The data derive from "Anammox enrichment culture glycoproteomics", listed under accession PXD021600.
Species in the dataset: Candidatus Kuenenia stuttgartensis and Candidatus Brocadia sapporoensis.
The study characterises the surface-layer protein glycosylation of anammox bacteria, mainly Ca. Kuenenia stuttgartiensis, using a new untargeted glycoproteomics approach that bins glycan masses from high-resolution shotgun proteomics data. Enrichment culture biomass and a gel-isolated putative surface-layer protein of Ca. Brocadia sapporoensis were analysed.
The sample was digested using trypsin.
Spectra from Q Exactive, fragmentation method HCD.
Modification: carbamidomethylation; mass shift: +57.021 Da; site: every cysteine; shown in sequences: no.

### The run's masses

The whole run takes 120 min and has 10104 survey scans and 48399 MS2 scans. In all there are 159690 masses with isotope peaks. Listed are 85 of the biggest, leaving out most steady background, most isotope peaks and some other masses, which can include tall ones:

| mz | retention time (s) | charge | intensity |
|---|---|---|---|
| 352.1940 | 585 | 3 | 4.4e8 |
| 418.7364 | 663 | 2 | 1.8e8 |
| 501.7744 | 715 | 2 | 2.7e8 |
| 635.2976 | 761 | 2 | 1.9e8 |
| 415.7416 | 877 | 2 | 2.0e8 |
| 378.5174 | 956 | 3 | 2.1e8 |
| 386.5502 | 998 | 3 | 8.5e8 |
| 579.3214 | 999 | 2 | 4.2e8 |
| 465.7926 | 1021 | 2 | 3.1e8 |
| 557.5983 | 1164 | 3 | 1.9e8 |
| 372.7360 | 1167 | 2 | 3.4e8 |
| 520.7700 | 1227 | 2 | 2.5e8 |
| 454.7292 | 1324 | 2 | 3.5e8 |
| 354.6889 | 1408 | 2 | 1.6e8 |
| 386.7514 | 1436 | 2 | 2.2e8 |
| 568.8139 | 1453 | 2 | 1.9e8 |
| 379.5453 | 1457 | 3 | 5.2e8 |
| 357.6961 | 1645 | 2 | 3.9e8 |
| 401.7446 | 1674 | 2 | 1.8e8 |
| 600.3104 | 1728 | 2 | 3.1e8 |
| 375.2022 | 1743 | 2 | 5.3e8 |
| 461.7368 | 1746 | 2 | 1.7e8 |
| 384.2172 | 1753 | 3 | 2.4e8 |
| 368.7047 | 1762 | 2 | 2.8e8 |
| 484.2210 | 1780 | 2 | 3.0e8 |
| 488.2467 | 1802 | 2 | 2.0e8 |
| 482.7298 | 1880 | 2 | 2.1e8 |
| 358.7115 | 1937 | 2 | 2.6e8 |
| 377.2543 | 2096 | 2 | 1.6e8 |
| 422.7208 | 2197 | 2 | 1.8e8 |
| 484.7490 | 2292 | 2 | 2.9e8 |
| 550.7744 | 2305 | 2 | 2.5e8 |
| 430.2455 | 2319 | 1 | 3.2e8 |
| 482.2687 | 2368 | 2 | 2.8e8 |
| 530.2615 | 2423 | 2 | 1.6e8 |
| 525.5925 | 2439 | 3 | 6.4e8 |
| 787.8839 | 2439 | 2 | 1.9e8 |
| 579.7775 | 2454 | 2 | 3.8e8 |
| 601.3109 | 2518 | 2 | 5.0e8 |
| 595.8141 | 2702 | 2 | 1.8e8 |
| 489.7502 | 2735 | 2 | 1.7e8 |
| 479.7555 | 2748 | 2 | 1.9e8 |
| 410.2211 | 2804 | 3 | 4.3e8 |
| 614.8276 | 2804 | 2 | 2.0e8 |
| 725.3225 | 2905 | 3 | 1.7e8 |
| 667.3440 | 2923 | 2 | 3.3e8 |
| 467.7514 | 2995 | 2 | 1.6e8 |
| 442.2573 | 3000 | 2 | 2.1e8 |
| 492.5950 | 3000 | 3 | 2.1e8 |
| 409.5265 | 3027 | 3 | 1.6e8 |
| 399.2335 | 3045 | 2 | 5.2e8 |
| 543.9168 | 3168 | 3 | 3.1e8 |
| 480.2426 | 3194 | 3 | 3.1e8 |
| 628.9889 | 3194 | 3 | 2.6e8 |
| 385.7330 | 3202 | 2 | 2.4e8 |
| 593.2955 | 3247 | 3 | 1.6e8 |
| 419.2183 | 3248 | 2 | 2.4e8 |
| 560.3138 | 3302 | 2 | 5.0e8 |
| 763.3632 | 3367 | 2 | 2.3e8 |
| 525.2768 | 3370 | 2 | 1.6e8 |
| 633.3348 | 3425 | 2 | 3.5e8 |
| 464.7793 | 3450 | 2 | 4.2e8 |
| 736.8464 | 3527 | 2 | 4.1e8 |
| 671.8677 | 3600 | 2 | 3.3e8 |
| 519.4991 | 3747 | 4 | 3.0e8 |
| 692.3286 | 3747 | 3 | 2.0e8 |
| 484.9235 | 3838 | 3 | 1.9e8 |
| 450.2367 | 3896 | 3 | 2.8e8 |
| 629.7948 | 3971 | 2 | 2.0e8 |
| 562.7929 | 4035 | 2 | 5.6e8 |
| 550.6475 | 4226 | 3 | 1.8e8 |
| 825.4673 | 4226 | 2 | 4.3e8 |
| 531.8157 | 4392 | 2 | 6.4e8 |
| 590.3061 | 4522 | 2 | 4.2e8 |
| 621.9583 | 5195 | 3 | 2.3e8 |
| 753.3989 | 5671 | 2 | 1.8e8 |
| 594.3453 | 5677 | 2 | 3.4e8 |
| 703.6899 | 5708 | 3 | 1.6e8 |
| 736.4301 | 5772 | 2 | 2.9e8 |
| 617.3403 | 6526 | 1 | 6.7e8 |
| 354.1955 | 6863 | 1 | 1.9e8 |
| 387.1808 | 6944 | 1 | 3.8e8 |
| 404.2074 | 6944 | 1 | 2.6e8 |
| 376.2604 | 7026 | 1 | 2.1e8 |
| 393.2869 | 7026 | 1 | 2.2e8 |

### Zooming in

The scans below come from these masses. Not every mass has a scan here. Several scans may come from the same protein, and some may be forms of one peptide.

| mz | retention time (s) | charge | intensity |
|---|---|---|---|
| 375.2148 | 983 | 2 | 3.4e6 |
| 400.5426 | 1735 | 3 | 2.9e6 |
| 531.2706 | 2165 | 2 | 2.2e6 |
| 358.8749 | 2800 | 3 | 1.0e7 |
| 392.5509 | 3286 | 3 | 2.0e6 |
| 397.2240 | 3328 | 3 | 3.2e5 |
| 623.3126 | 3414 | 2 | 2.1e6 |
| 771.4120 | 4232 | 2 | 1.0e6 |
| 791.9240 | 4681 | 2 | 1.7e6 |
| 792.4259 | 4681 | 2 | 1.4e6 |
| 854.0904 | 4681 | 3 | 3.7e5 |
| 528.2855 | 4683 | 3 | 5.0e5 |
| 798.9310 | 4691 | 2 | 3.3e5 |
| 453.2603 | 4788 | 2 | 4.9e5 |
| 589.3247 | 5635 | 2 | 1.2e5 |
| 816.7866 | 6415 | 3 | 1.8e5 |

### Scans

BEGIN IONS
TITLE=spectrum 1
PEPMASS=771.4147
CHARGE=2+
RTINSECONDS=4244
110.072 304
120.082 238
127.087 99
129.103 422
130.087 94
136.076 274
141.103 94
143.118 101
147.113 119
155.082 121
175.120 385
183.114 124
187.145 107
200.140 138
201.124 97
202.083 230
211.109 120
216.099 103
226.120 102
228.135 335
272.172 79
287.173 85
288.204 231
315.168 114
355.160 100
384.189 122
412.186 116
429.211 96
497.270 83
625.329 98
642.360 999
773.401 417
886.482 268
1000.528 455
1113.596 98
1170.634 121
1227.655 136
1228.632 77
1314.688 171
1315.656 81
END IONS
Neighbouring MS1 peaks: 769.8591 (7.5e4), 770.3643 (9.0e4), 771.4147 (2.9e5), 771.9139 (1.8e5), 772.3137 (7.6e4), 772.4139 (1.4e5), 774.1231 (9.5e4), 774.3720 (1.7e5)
Proposed peptide: LNSGGINLMPQEIR (99%)
From: GmrSD restriction endonucleases N-terminal domain-containing protein (kuste4422, Q1Q598, Kuenenia stuttgartiensis)
Peak identities:
- 175.120: y1
- 200.140: a2
- 202.083: internal NS
- 211.109: b2-NH3
- 226.120: internal PQ
- 228.135: b2
- 287.173: a3
- 288.204: y2
- 315.168: b3
- 355.160: b4-NH3
- 412.186: b5-NH3
- 429.211: b5
- 625.329: y5-NH3
- 642.360: y5
- 773.401: y6
- 886.482: y7
- 1000.528: y8
- 1170.634: y10
- 1227.655: y11
- 1314.688: y12

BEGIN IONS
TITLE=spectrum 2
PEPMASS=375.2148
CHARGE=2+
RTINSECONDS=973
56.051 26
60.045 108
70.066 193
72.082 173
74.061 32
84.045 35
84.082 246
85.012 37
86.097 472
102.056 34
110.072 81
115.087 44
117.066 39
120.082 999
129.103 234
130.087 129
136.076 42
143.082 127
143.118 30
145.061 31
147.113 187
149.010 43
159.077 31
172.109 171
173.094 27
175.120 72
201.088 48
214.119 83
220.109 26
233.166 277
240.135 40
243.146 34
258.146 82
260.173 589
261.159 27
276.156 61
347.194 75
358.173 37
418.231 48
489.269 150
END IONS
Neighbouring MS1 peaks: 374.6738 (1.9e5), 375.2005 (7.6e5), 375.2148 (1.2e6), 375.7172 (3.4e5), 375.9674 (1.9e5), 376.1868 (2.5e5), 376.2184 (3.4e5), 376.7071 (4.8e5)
Proposed peptide: FLAAAEK (90%)
From: GmrSD restriction endonucleases N-terminal domain-containing protein (kuste4422, Q1Q598, Kuenenia stuttgartiensis)
Peak identities:
- 84.045: imm E-H2O
- 84.082: imm K-NH3
- 86.097: imm L/I
- 102.056: imm E
- 115.087: internal AA-CO
- 120.082: imm F
- 129.103: y1-H2O
- 130.087: y1-NH3
- 143.082: internal AA
- 147.113: y1
- 173.094: internal AE-CO
- 201.088: internal AE
- 214.119: internal AAA
- 233.166: a2
- 258.146: y2-H2O
- 261.159: b2
- 276.156: y2
- 347.194: y3
- 418.231: y4
- 489.269: y5

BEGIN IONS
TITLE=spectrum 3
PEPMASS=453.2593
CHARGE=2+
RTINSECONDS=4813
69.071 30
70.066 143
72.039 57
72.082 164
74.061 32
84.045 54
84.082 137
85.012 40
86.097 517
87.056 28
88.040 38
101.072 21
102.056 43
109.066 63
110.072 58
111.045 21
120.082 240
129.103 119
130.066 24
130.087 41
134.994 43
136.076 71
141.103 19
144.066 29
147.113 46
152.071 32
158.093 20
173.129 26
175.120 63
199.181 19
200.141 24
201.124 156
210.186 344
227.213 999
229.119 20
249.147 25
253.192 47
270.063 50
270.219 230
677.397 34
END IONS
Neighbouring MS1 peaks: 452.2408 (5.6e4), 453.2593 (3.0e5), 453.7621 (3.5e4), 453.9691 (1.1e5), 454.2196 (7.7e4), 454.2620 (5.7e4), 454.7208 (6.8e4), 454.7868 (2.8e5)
Proposed peptide: no confident match

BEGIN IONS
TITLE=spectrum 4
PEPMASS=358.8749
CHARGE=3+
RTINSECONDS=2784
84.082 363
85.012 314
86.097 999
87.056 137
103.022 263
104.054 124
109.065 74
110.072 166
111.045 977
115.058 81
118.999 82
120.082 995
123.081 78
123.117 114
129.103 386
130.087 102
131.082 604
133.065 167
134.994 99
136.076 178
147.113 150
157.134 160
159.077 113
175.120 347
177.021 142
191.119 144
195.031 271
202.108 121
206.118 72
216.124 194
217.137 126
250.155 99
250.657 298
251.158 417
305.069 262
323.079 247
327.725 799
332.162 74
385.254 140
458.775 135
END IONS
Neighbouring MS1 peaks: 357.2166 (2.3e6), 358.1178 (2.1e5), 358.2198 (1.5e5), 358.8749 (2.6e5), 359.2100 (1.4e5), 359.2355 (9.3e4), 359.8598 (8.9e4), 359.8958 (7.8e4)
Proposed peptide: SAFDLRPIR (85%)
From: GmrSD restriction endonucleases N-terminal domain-containing protein (kuste4422, Q1Q598, Kuenenia stuttgartiensis)
Peak identities:
- 86.097: imm L/I
- 120.082: imm F
- 131.082: a2
- 159.077: b2
- 175.120: y1
- 327.725: y5^2
- 385.254: y3
- 458.775: y7^2

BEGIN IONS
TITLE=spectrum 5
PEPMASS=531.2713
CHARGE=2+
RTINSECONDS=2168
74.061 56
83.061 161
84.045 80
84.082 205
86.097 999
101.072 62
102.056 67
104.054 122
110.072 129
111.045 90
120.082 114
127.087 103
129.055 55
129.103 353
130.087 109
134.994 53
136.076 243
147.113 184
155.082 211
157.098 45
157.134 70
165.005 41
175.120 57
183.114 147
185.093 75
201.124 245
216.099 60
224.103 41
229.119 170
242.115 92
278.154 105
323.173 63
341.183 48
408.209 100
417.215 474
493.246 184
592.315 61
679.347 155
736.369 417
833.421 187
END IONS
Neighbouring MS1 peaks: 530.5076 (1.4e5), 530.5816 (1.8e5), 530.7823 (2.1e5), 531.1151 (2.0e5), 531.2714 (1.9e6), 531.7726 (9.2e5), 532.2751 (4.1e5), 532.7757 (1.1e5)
Proposed peptide: IDPGSVSQMK (99%)
From: GmrSD restriction endonucleases N-terminal domain-containing protein (kuste4422, Q1Q598, Kuenenia stuttgartiensis)
Peak identities:
- 84.045: imm Q-NH3
- 84.082: imm K-NH3
- 86.097: imm L/I
- 101.072: imm Q
- 104.054: imm M
- 127.087: internal PG-CO
- 129.103: y1-H2O
- 130.087: y1-NH3
- 147.113: y1
- 155.082: internal PG
- 201.124: a2
- 216.099: internal SQ
- 224.103: internal PGS-H2O
- 229.119: b2
- 242.115: internal PGS
- 278.154: y2
- 341.183: internal PGSV
- 408.209: y8-H2O^2
- 417.215: y8^2
- 493.246: y4
- 592.315: y5
- 679.347: y6
- 736.369: y7
- 833.421: y8

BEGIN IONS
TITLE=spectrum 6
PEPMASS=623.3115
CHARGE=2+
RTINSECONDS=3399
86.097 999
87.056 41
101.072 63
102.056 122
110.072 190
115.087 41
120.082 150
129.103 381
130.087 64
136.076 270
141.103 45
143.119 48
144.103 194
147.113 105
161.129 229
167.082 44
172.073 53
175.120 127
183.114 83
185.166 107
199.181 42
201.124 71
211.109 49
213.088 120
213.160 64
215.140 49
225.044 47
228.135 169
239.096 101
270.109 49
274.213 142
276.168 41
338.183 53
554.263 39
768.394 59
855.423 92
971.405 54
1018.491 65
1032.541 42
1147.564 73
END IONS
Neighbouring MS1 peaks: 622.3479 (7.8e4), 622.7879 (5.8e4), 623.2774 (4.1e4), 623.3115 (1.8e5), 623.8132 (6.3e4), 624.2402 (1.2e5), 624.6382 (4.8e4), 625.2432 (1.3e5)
Proposed peptide: LNYSTLSEYR (99%)
From: GmrSD restriction endonucleases N-terminal domain-containing protein (kuste4422, Q1Q598, Kuenenia stuttgartiensis)
Peak identities:
- 86.097: imm L/I
- 87.056: imm N
- 102.056: imm E
- 136.076: imm Y
- 175.120: y1
- 183.114: internal LS-H2O
- 201.124: internal LS
- 211.109: b2-NH3
- 215.140: internal TL
- 228.135: b2
- 338.183: y2
- 554.263: y4
- 768.394: y6
- 855.423: y7
- 1018.491: y8

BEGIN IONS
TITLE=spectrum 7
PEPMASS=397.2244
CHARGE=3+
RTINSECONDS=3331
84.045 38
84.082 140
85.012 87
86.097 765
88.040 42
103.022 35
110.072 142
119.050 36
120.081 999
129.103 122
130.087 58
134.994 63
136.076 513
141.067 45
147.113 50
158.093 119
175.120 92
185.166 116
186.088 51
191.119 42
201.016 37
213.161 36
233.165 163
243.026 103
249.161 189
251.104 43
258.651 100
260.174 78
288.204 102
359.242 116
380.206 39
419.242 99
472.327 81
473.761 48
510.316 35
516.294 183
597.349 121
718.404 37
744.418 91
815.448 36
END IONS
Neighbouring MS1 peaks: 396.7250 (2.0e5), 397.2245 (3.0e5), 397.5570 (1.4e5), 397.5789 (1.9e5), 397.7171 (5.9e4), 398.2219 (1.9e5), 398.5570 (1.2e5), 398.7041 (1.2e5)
Proposed peptide: not identified

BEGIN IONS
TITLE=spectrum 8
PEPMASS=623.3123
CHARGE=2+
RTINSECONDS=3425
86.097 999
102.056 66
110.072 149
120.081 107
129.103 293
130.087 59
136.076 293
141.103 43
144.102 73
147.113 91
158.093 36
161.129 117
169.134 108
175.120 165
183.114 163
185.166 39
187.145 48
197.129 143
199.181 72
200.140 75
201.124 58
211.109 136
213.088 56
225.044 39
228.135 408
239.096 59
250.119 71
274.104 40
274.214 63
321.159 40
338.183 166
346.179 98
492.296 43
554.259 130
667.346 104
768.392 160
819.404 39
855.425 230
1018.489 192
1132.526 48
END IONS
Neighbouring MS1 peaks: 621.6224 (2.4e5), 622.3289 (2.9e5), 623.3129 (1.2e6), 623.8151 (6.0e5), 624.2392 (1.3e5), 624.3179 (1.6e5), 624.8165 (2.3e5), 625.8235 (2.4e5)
Same precursor as scan 6 and at about the same time. Shared peaks include scan 6's b2, y1, y2, y4, y6, y7 and y8.
Proposed peptide: LNYSTLSEYR (99%)
From: GmrSD restriction endonucleases N-terminal domain-containing protein (kuste4422, Q1Q598, Kuenenia stuttgartiensis)
Peak identities:
- 86.097: imm L/I
- 102.056: imm E
- 136.076: imm Y
- 158.093: y1-NH3
- 175.120: y1
- 183.114: internal LS-H2O
- 200.140: a2
- 201.124: internal LS
- 211.109: b2-NH3
- 228.135: b2
- 321.159: y2-NH3
- 338.183: y2
- 554.259: y4
- 667.346: y5
- 768.392: y6
- 855.425: y7
- 1018.489: y8
- 1132.526: y9

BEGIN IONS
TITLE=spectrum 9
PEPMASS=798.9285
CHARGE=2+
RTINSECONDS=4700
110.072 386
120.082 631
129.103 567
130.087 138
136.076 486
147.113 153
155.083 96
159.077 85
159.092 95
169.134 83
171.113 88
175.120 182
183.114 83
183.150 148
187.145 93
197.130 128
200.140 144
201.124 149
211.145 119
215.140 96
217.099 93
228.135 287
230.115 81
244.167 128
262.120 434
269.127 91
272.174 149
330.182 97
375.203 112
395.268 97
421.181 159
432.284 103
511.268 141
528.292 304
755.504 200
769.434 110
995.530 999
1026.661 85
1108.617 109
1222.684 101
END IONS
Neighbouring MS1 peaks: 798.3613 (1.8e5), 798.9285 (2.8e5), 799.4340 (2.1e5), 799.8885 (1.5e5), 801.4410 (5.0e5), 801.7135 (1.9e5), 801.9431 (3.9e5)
Proposed peptide: unassigned

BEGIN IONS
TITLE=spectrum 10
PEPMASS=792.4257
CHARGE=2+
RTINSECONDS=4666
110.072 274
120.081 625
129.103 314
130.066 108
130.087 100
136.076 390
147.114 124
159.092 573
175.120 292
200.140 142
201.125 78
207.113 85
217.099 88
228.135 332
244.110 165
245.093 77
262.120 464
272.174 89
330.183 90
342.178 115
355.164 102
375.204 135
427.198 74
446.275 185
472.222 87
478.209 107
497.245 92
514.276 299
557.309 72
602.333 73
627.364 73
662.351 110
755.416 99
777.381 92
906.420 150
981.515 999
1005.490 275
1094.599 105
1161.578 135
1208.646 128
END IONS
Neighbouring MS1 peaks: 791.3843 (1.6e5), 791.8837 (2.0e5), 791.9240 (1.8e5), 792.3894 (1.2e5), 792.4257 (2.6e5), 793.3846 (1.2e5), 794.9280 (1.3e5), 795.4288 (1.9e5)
Proposed peptide: FNLNLPEQLPNQR at M+1 (99%)
From: GmrSD restriction endonucleases N-terminal domain-containing protein (kuste4422, Q1Q598, Kuenenia stuttgartiensis)
Peak identities:
- 120.081: imm F
- 175.120: y1
- 200.140: internal NL-CO
- 228.135: internal NL
- 244.110: b2-H2O
- 245.093: b2-NH3
- 262.120: b2
- 342.178: internal NLN
- 355.164: internal PEQ
- 375.204: b3
- 472.222: b4-NH3
- 497.245: y4-NH3
- 514.276: y4
- 602.333: b5
- 627.364: y5
- 755.416: y6
- 981.515: y8
- 1094.599: y9
- 1208.646: y10

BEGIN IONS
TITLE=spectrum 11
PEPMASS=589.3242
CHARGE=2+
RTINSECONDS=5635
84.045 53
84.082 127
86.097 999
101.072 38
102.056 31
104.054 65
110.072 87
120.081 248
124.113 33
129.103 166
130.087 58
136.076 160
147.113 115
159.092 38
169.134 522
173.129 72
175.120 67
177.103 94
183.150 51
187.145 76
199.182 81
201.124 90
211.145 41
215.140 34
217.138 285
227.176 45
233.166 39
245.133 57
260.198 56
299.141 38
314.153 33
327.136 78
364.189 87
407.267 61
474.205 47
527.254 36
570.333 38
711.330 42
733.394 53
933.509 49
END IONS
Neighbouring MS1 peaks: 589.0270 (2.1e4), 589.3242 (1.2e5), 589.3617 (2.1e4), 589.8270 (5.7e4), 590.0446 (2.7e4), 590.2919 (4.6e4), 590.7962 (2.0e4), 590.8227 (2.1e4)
Proposed peptide: LMSIYYFIK (99%)
From: GmrSD restriction endonucleases N-terminal domain-containing protein (kuste4422, Q1Q598, Kuenenia stuttgartiensis)
Peak identities:
- 84.082: imm K-NH3
- 86.097: imm L/I
- 104.054: imm M
- 120.081: imm F
- 129.103: y1-H2O
- 130.087: y1-NH3
- 136.076: imm Y
- 147.113: y1
- 173.129: internal SI-CO
- 201.124: internal SI
- 217.138: a2
- 245.133: b2
- 260.198: y2
- 299.141: internal YY-CO
- 314.153: b3-H2O
- 327.136: internal YY
- 364.189: internal SIY
- 407.267: y3
- 474.205: internal YYF
- 527.254: internal SIYY
- 570.333: y4
- 733.394: y5
- 933.509: y7

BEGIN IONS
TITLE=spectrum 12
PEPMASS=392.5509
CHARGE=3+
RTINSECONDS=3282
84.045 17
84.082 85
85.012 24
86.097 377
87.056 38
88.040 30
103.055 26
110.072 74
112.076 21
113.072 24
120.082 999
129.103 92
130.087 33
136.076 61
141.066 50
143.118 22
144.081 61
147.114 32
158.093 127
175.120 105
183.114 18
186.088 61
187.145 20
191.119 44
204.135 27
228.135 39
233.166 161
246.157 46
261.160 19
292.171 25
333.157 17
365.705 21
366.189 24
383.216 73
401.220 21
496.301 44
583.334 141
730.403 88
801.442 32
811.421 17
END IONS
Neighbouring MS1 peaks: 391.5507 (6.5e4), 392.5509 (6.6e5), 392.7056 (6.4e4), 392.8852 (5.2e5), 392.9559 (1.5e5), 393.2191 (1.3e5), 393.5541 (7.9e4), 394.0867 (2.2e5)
Proposed peptide: FLNAFSLHAR (99%)
From: GmrSD restriction endonucleases N-terminal domain-containing protein (kuste4422, Q1Q598, Kuenenia stuttgartiensis)
Peak identities:
- 86.097: imm L/I
- 87.056: imm N
- 110.072: imm H
- 120.082: imm F
- 158.093: y1-NH3
- 175.120: y1
- 186.088: internal NA
- 228.135: internal LN
- 233.166: a2
- 246.157: y2
- 261.160: b2
- 292.171: y5^2
- 333.157: internal NAF
- 365.705: y6^2
- 366.189: y3-NH3
- 383.216: y3
- 401.220: y7^2
- 496.301: y4
- 583.334: y5
- 730.403: y6
- 801.442: y7

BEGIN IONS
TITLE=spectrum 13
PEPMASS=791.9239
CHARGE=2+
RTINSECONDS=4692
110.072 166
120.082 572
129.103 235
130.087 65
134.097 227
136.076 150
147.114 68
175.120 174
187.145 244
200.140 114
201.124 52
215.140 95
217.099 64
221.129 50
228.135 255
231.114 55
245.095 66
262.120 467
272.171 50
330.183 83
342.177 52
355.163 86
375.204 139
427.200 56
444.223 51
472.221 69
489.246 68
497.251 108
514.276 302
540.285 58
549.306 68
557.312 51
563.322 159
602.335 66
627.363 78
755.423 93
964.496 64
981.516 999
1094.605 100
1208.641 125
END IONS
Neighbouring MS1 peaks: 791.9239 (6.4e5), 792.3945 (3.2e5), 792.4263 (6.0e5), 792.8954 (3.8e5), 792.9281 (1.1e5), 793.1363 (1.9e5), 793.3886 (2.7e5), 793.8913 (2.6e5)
Proposed peptide: FNLNLPEQLPNQR (99%)
From: GmrSD restriction endonucleases N-terminal domain-containing protein (kuste4422, Q1Q598, Kuenenia stuttgartiensis)
Peak identities:
- 120.082: imm F
- 175.120: y1
- 200.140: internal NL-CO
- 228.135: internal NL
- 245.095: b2-NH3
- 262.120: b2
- 342.177: internal NLN
- 355.163: internal PEQ
- 375.204: b3
- 472.221: b4-NH3
- 489.246: b4
- 497.251: y4-NH3
- 514.276: y4
- 602.335: b5
- 627.363: y5
- 755.423: y6
- 964.496: y8-NH3
- 981.516: y8
- 1094.605: y9
- 1208.641: y10

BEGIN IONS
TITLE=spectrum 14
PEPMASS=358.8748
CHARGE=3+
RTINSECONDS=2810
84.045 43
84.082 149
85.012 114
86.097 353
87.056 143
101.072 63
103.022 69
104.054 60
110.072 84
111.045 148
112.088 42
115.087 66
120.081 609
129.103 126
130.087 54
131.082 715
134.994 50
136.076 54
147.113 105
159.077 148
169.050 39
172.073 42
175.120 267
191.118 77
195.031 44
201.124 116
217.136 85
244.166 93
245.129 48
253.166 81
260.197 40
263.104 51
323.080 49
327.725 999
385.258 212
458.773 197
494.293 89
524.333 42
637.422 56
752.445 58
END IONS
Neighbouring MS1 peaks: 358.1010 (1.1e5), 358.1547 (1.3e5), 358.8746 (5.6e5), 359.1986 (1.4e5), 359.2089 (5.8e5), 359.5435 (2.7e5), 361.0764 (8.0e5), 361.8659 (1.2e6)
The same precursor as scan 4 and at about the same time. Recurring here: that scan's b2, y1, y3, y5^2 and y7^2.
Proposed peptide: SAFDLRPIR (99%)
From: GmrSD restriction endonucleases N-terminal domain-containing protein (kuste4422, Q1Q598, Kuenenia stuttgartiensis)
Peak identities:
- 86.097: imm L/I
- 112.088: imm R-NH3
- 120.081: imm F
- 131.082: a2
- 159.077: b2
- 175.120: y1
- 263.104: internal FD
- 327.725: y5^2
- 385.258: y3
- 458.773: y7^2
- 494.293: y8^2
- 524.333: y4-NH3
- 637.422: y5-NH3
- 752.445: y6-NH3

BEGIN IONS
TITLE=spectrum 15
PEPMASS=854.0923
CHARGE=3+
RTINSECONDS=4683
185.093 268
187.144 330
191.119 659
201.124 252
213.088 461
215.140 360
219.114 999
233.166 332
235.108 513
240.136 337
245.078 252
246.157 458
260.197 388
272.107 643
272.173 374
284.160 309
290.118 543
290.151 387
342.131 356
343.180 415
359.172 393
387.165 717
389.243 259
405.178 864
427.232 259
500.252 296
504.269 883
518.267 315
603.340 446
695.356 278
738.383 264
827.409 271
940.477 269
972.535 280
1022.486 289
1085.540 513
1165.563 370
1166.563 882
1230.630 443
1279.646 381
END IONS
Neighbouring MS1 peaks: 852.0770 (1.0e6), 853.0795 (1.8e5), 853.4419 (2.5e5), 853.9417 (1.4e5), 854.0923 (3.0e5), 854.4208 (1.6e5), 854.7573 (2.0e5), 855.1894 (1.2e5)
Proposed peptide: IFDEHGKIPDEILENDHYFTK (90%)
From: GmrSD restriction endonucleases N-terminal domain-containing protein (kuste4422, Q1Q598, Kuenenia stuttgartiensis)
Peak identities:
- 233.166: a2
- 695.356: y5
- 827.409: b7
- 940.477: b8
- 1166.563: y9
- 1279.646: y10

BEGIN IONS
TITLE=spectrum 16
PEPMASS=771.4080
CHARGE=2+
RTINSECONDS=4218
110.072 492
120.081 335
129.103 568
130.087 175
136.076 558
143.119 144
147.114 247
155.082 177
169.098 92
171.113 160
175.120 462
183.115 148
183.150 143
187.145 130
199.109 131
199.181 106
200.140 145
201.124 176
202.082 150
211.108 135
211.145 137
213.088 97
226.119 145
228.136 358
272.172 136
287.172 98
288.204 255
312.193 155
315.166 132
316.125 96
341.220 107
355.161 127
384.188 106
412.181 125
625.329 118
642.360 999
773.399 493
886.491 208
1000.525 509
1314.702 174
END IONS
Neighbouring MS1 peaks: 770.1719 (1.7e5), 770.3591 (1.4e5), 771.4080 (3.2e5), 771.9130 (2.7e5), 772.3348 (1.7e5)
The same precursor as scan 1 and at about the same time. The peaks in common include scan 1's b3, y1, y2, y5, y6, y7, y8 and y12.
Proposed peptide: LNSGGINLMPQEIR (90%)
From: GmrSD restriction endonucleases N-terminal domain-containing protein (kuste4422, Q1Q598, Kuenenia stuttgartiensis)
Peak identities:
- 143.119: internal GI-CO
- 171.113: internal GI
- 175.120: y1
- 200.140: a2
- 202.082: internal NS
- 211.108: b2-NH3
- 226.119: internal PQ
- 228.136: b2
- 287.172: a3
- 288.204: y2
- 315.166: b3
- 316.125: internal NSGG
- 341.220: internal INL
- 355.161: b4-NH3
- 412.181: b5-NH3
- 625.329: y5-NH3
- 642.360: y5
- 773.399: y6
- 886.491: y7
- 1000.525: y8
- 1314.702: y12

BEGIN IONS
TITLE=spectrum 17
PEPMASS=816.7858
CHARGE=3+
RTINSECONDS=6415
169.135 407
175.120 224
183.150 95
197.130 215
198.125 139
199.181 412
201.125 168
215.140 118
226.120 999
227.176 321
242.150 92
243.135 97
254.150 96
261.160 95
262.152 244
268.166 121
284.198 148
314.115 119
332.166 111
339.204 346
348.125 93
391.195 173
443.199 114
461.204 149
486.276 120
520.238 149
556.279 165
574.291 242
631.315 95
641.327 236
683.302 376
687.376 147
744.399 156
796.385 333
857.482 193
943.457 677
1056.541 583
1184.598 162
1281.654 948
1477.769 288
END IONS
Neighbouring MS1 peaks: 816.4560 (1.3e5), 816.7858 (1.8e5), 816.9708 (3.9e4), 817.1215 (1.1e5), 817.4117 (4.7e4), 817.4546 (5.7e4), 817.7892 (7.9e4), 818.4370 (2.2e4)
Proposed peptide: LIESMIIGLPVPQIFLYEESR at M+1 (99%)
From: GmrSD restriction endonucleases N-terminal domain-containing protein (kuste4422, Q1Q598, Kuenenia stuttgartiensis)
Peak identities:
- 169.135: internal PV-CO
- 175.120: y1
- 197.130: internal PV
- 198.125: internal PQ-CO
- 199.181: a2
- 215.140: internal IE-CO
- 226.120: internal PQ
- 227.176: b2
- 242.150: internal QI
- 243.135: internal IE
- 261.160: internal IF
- 262.152: y2
- 268.166: internal GLP
- 284.198: internal IIG
- 332.166: internal SMI
- 339.204: internal PQI
- 348.125: internal ESM
- 391.195: y3
- 461.204: internal IESM
- 486.276: internal PQIF
- 520.238: y4
- 556.279: b5-H2O
- 574.291: b5
- 641.327: y10^2
- 683.302: y5
- 687.376: b6
- 796.385: y6
- 857.482: b8
- 943.457: y7
- 1056.541: y8
- 1184.598: y9
- 1281.654: y10
- 1477.769: y12

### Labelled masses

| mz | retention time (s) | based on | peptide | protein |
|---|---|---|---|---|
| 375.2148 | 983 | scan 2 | FLAAAEK | GmrSD restriction endonucleases N-terminal domain-containing protein (Q1Q598) |
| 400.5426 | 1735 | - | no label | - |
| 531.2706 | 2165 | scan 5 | IDPGSVSQMK | GmrSD restriction endonucleases N-terminal domain-containing protein (Q1Q598) |
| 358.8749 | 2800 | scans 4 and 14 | SAFDLRPIR | GmrSD restriction endonucleases N-terminal domain-containing protein (Q1Q598) |
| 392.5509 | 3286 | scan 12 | FLNAFSLHAR | GmrSD restriction endonucleases N-terminal domain-containing protein (Q1Q598) |
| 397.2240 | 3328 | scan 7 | no label | - |
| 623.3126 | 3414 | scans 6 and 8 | LNYSTLSEYR | GmrSD restriction endonucleases N-terminal domain-containing protein (Q1Q598) |
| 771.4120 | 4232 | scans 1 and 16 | LNSGGINLMPQEIR | GmrSD restriction endonucleases N-terminal domain-containing protein (Q1Q598) |
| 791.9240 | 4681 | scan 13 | FNLNLPEQLPNQR | GmrSD restriction endonucleases N-terminal domain-containing protein (Q1Q598) |
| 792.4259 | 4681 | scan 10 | FNLNLPEQLPNQR at M+1 | GmrSD restriction endonucleases N-terminal domain-containing protein (Q1Q598) |
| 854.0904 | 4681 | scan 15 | IFDEHGKIPDEILENDHYFTK | GmrSD restriction endonucleases N-terminal domain-containing protein (Q1Q598) |
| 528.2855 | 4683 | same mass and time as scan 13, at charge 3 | FNLNLPEQLPNQR | GmrSD restriction endonucleases N-terminal domain-containing protein (Q1Q598) |
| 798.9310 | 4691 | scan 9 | no label | - |
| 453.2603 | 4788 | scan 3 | no label | - |
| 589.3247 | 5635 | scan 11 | LMSIYYFIK | GmrSD restriction endonucleases N-terminal domain-containing protein (Q1Q598) |
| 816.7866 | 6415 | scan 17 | LIESMIIGLPVPQIFLYEESR at M+1 | GmrSD restriction endonucleases N-terminal domain-containing protein (Q1Q598) |

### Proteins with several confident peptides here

- Scans 1, 2, 4, 5, 6, 8, 10, 11, 12, 13, 14, 15, 16 and 17: 10 peptides of GmrSD restriction endonucleases N-terminal domain-containing protein (kuste4422, Q1Q598, Kuenenia stuttgartiensis). These scans cover residues 73-93, 105-113, 128-161, 167-185, 208-221, 281-290, 353-362 and 367-373 of its 396 residues.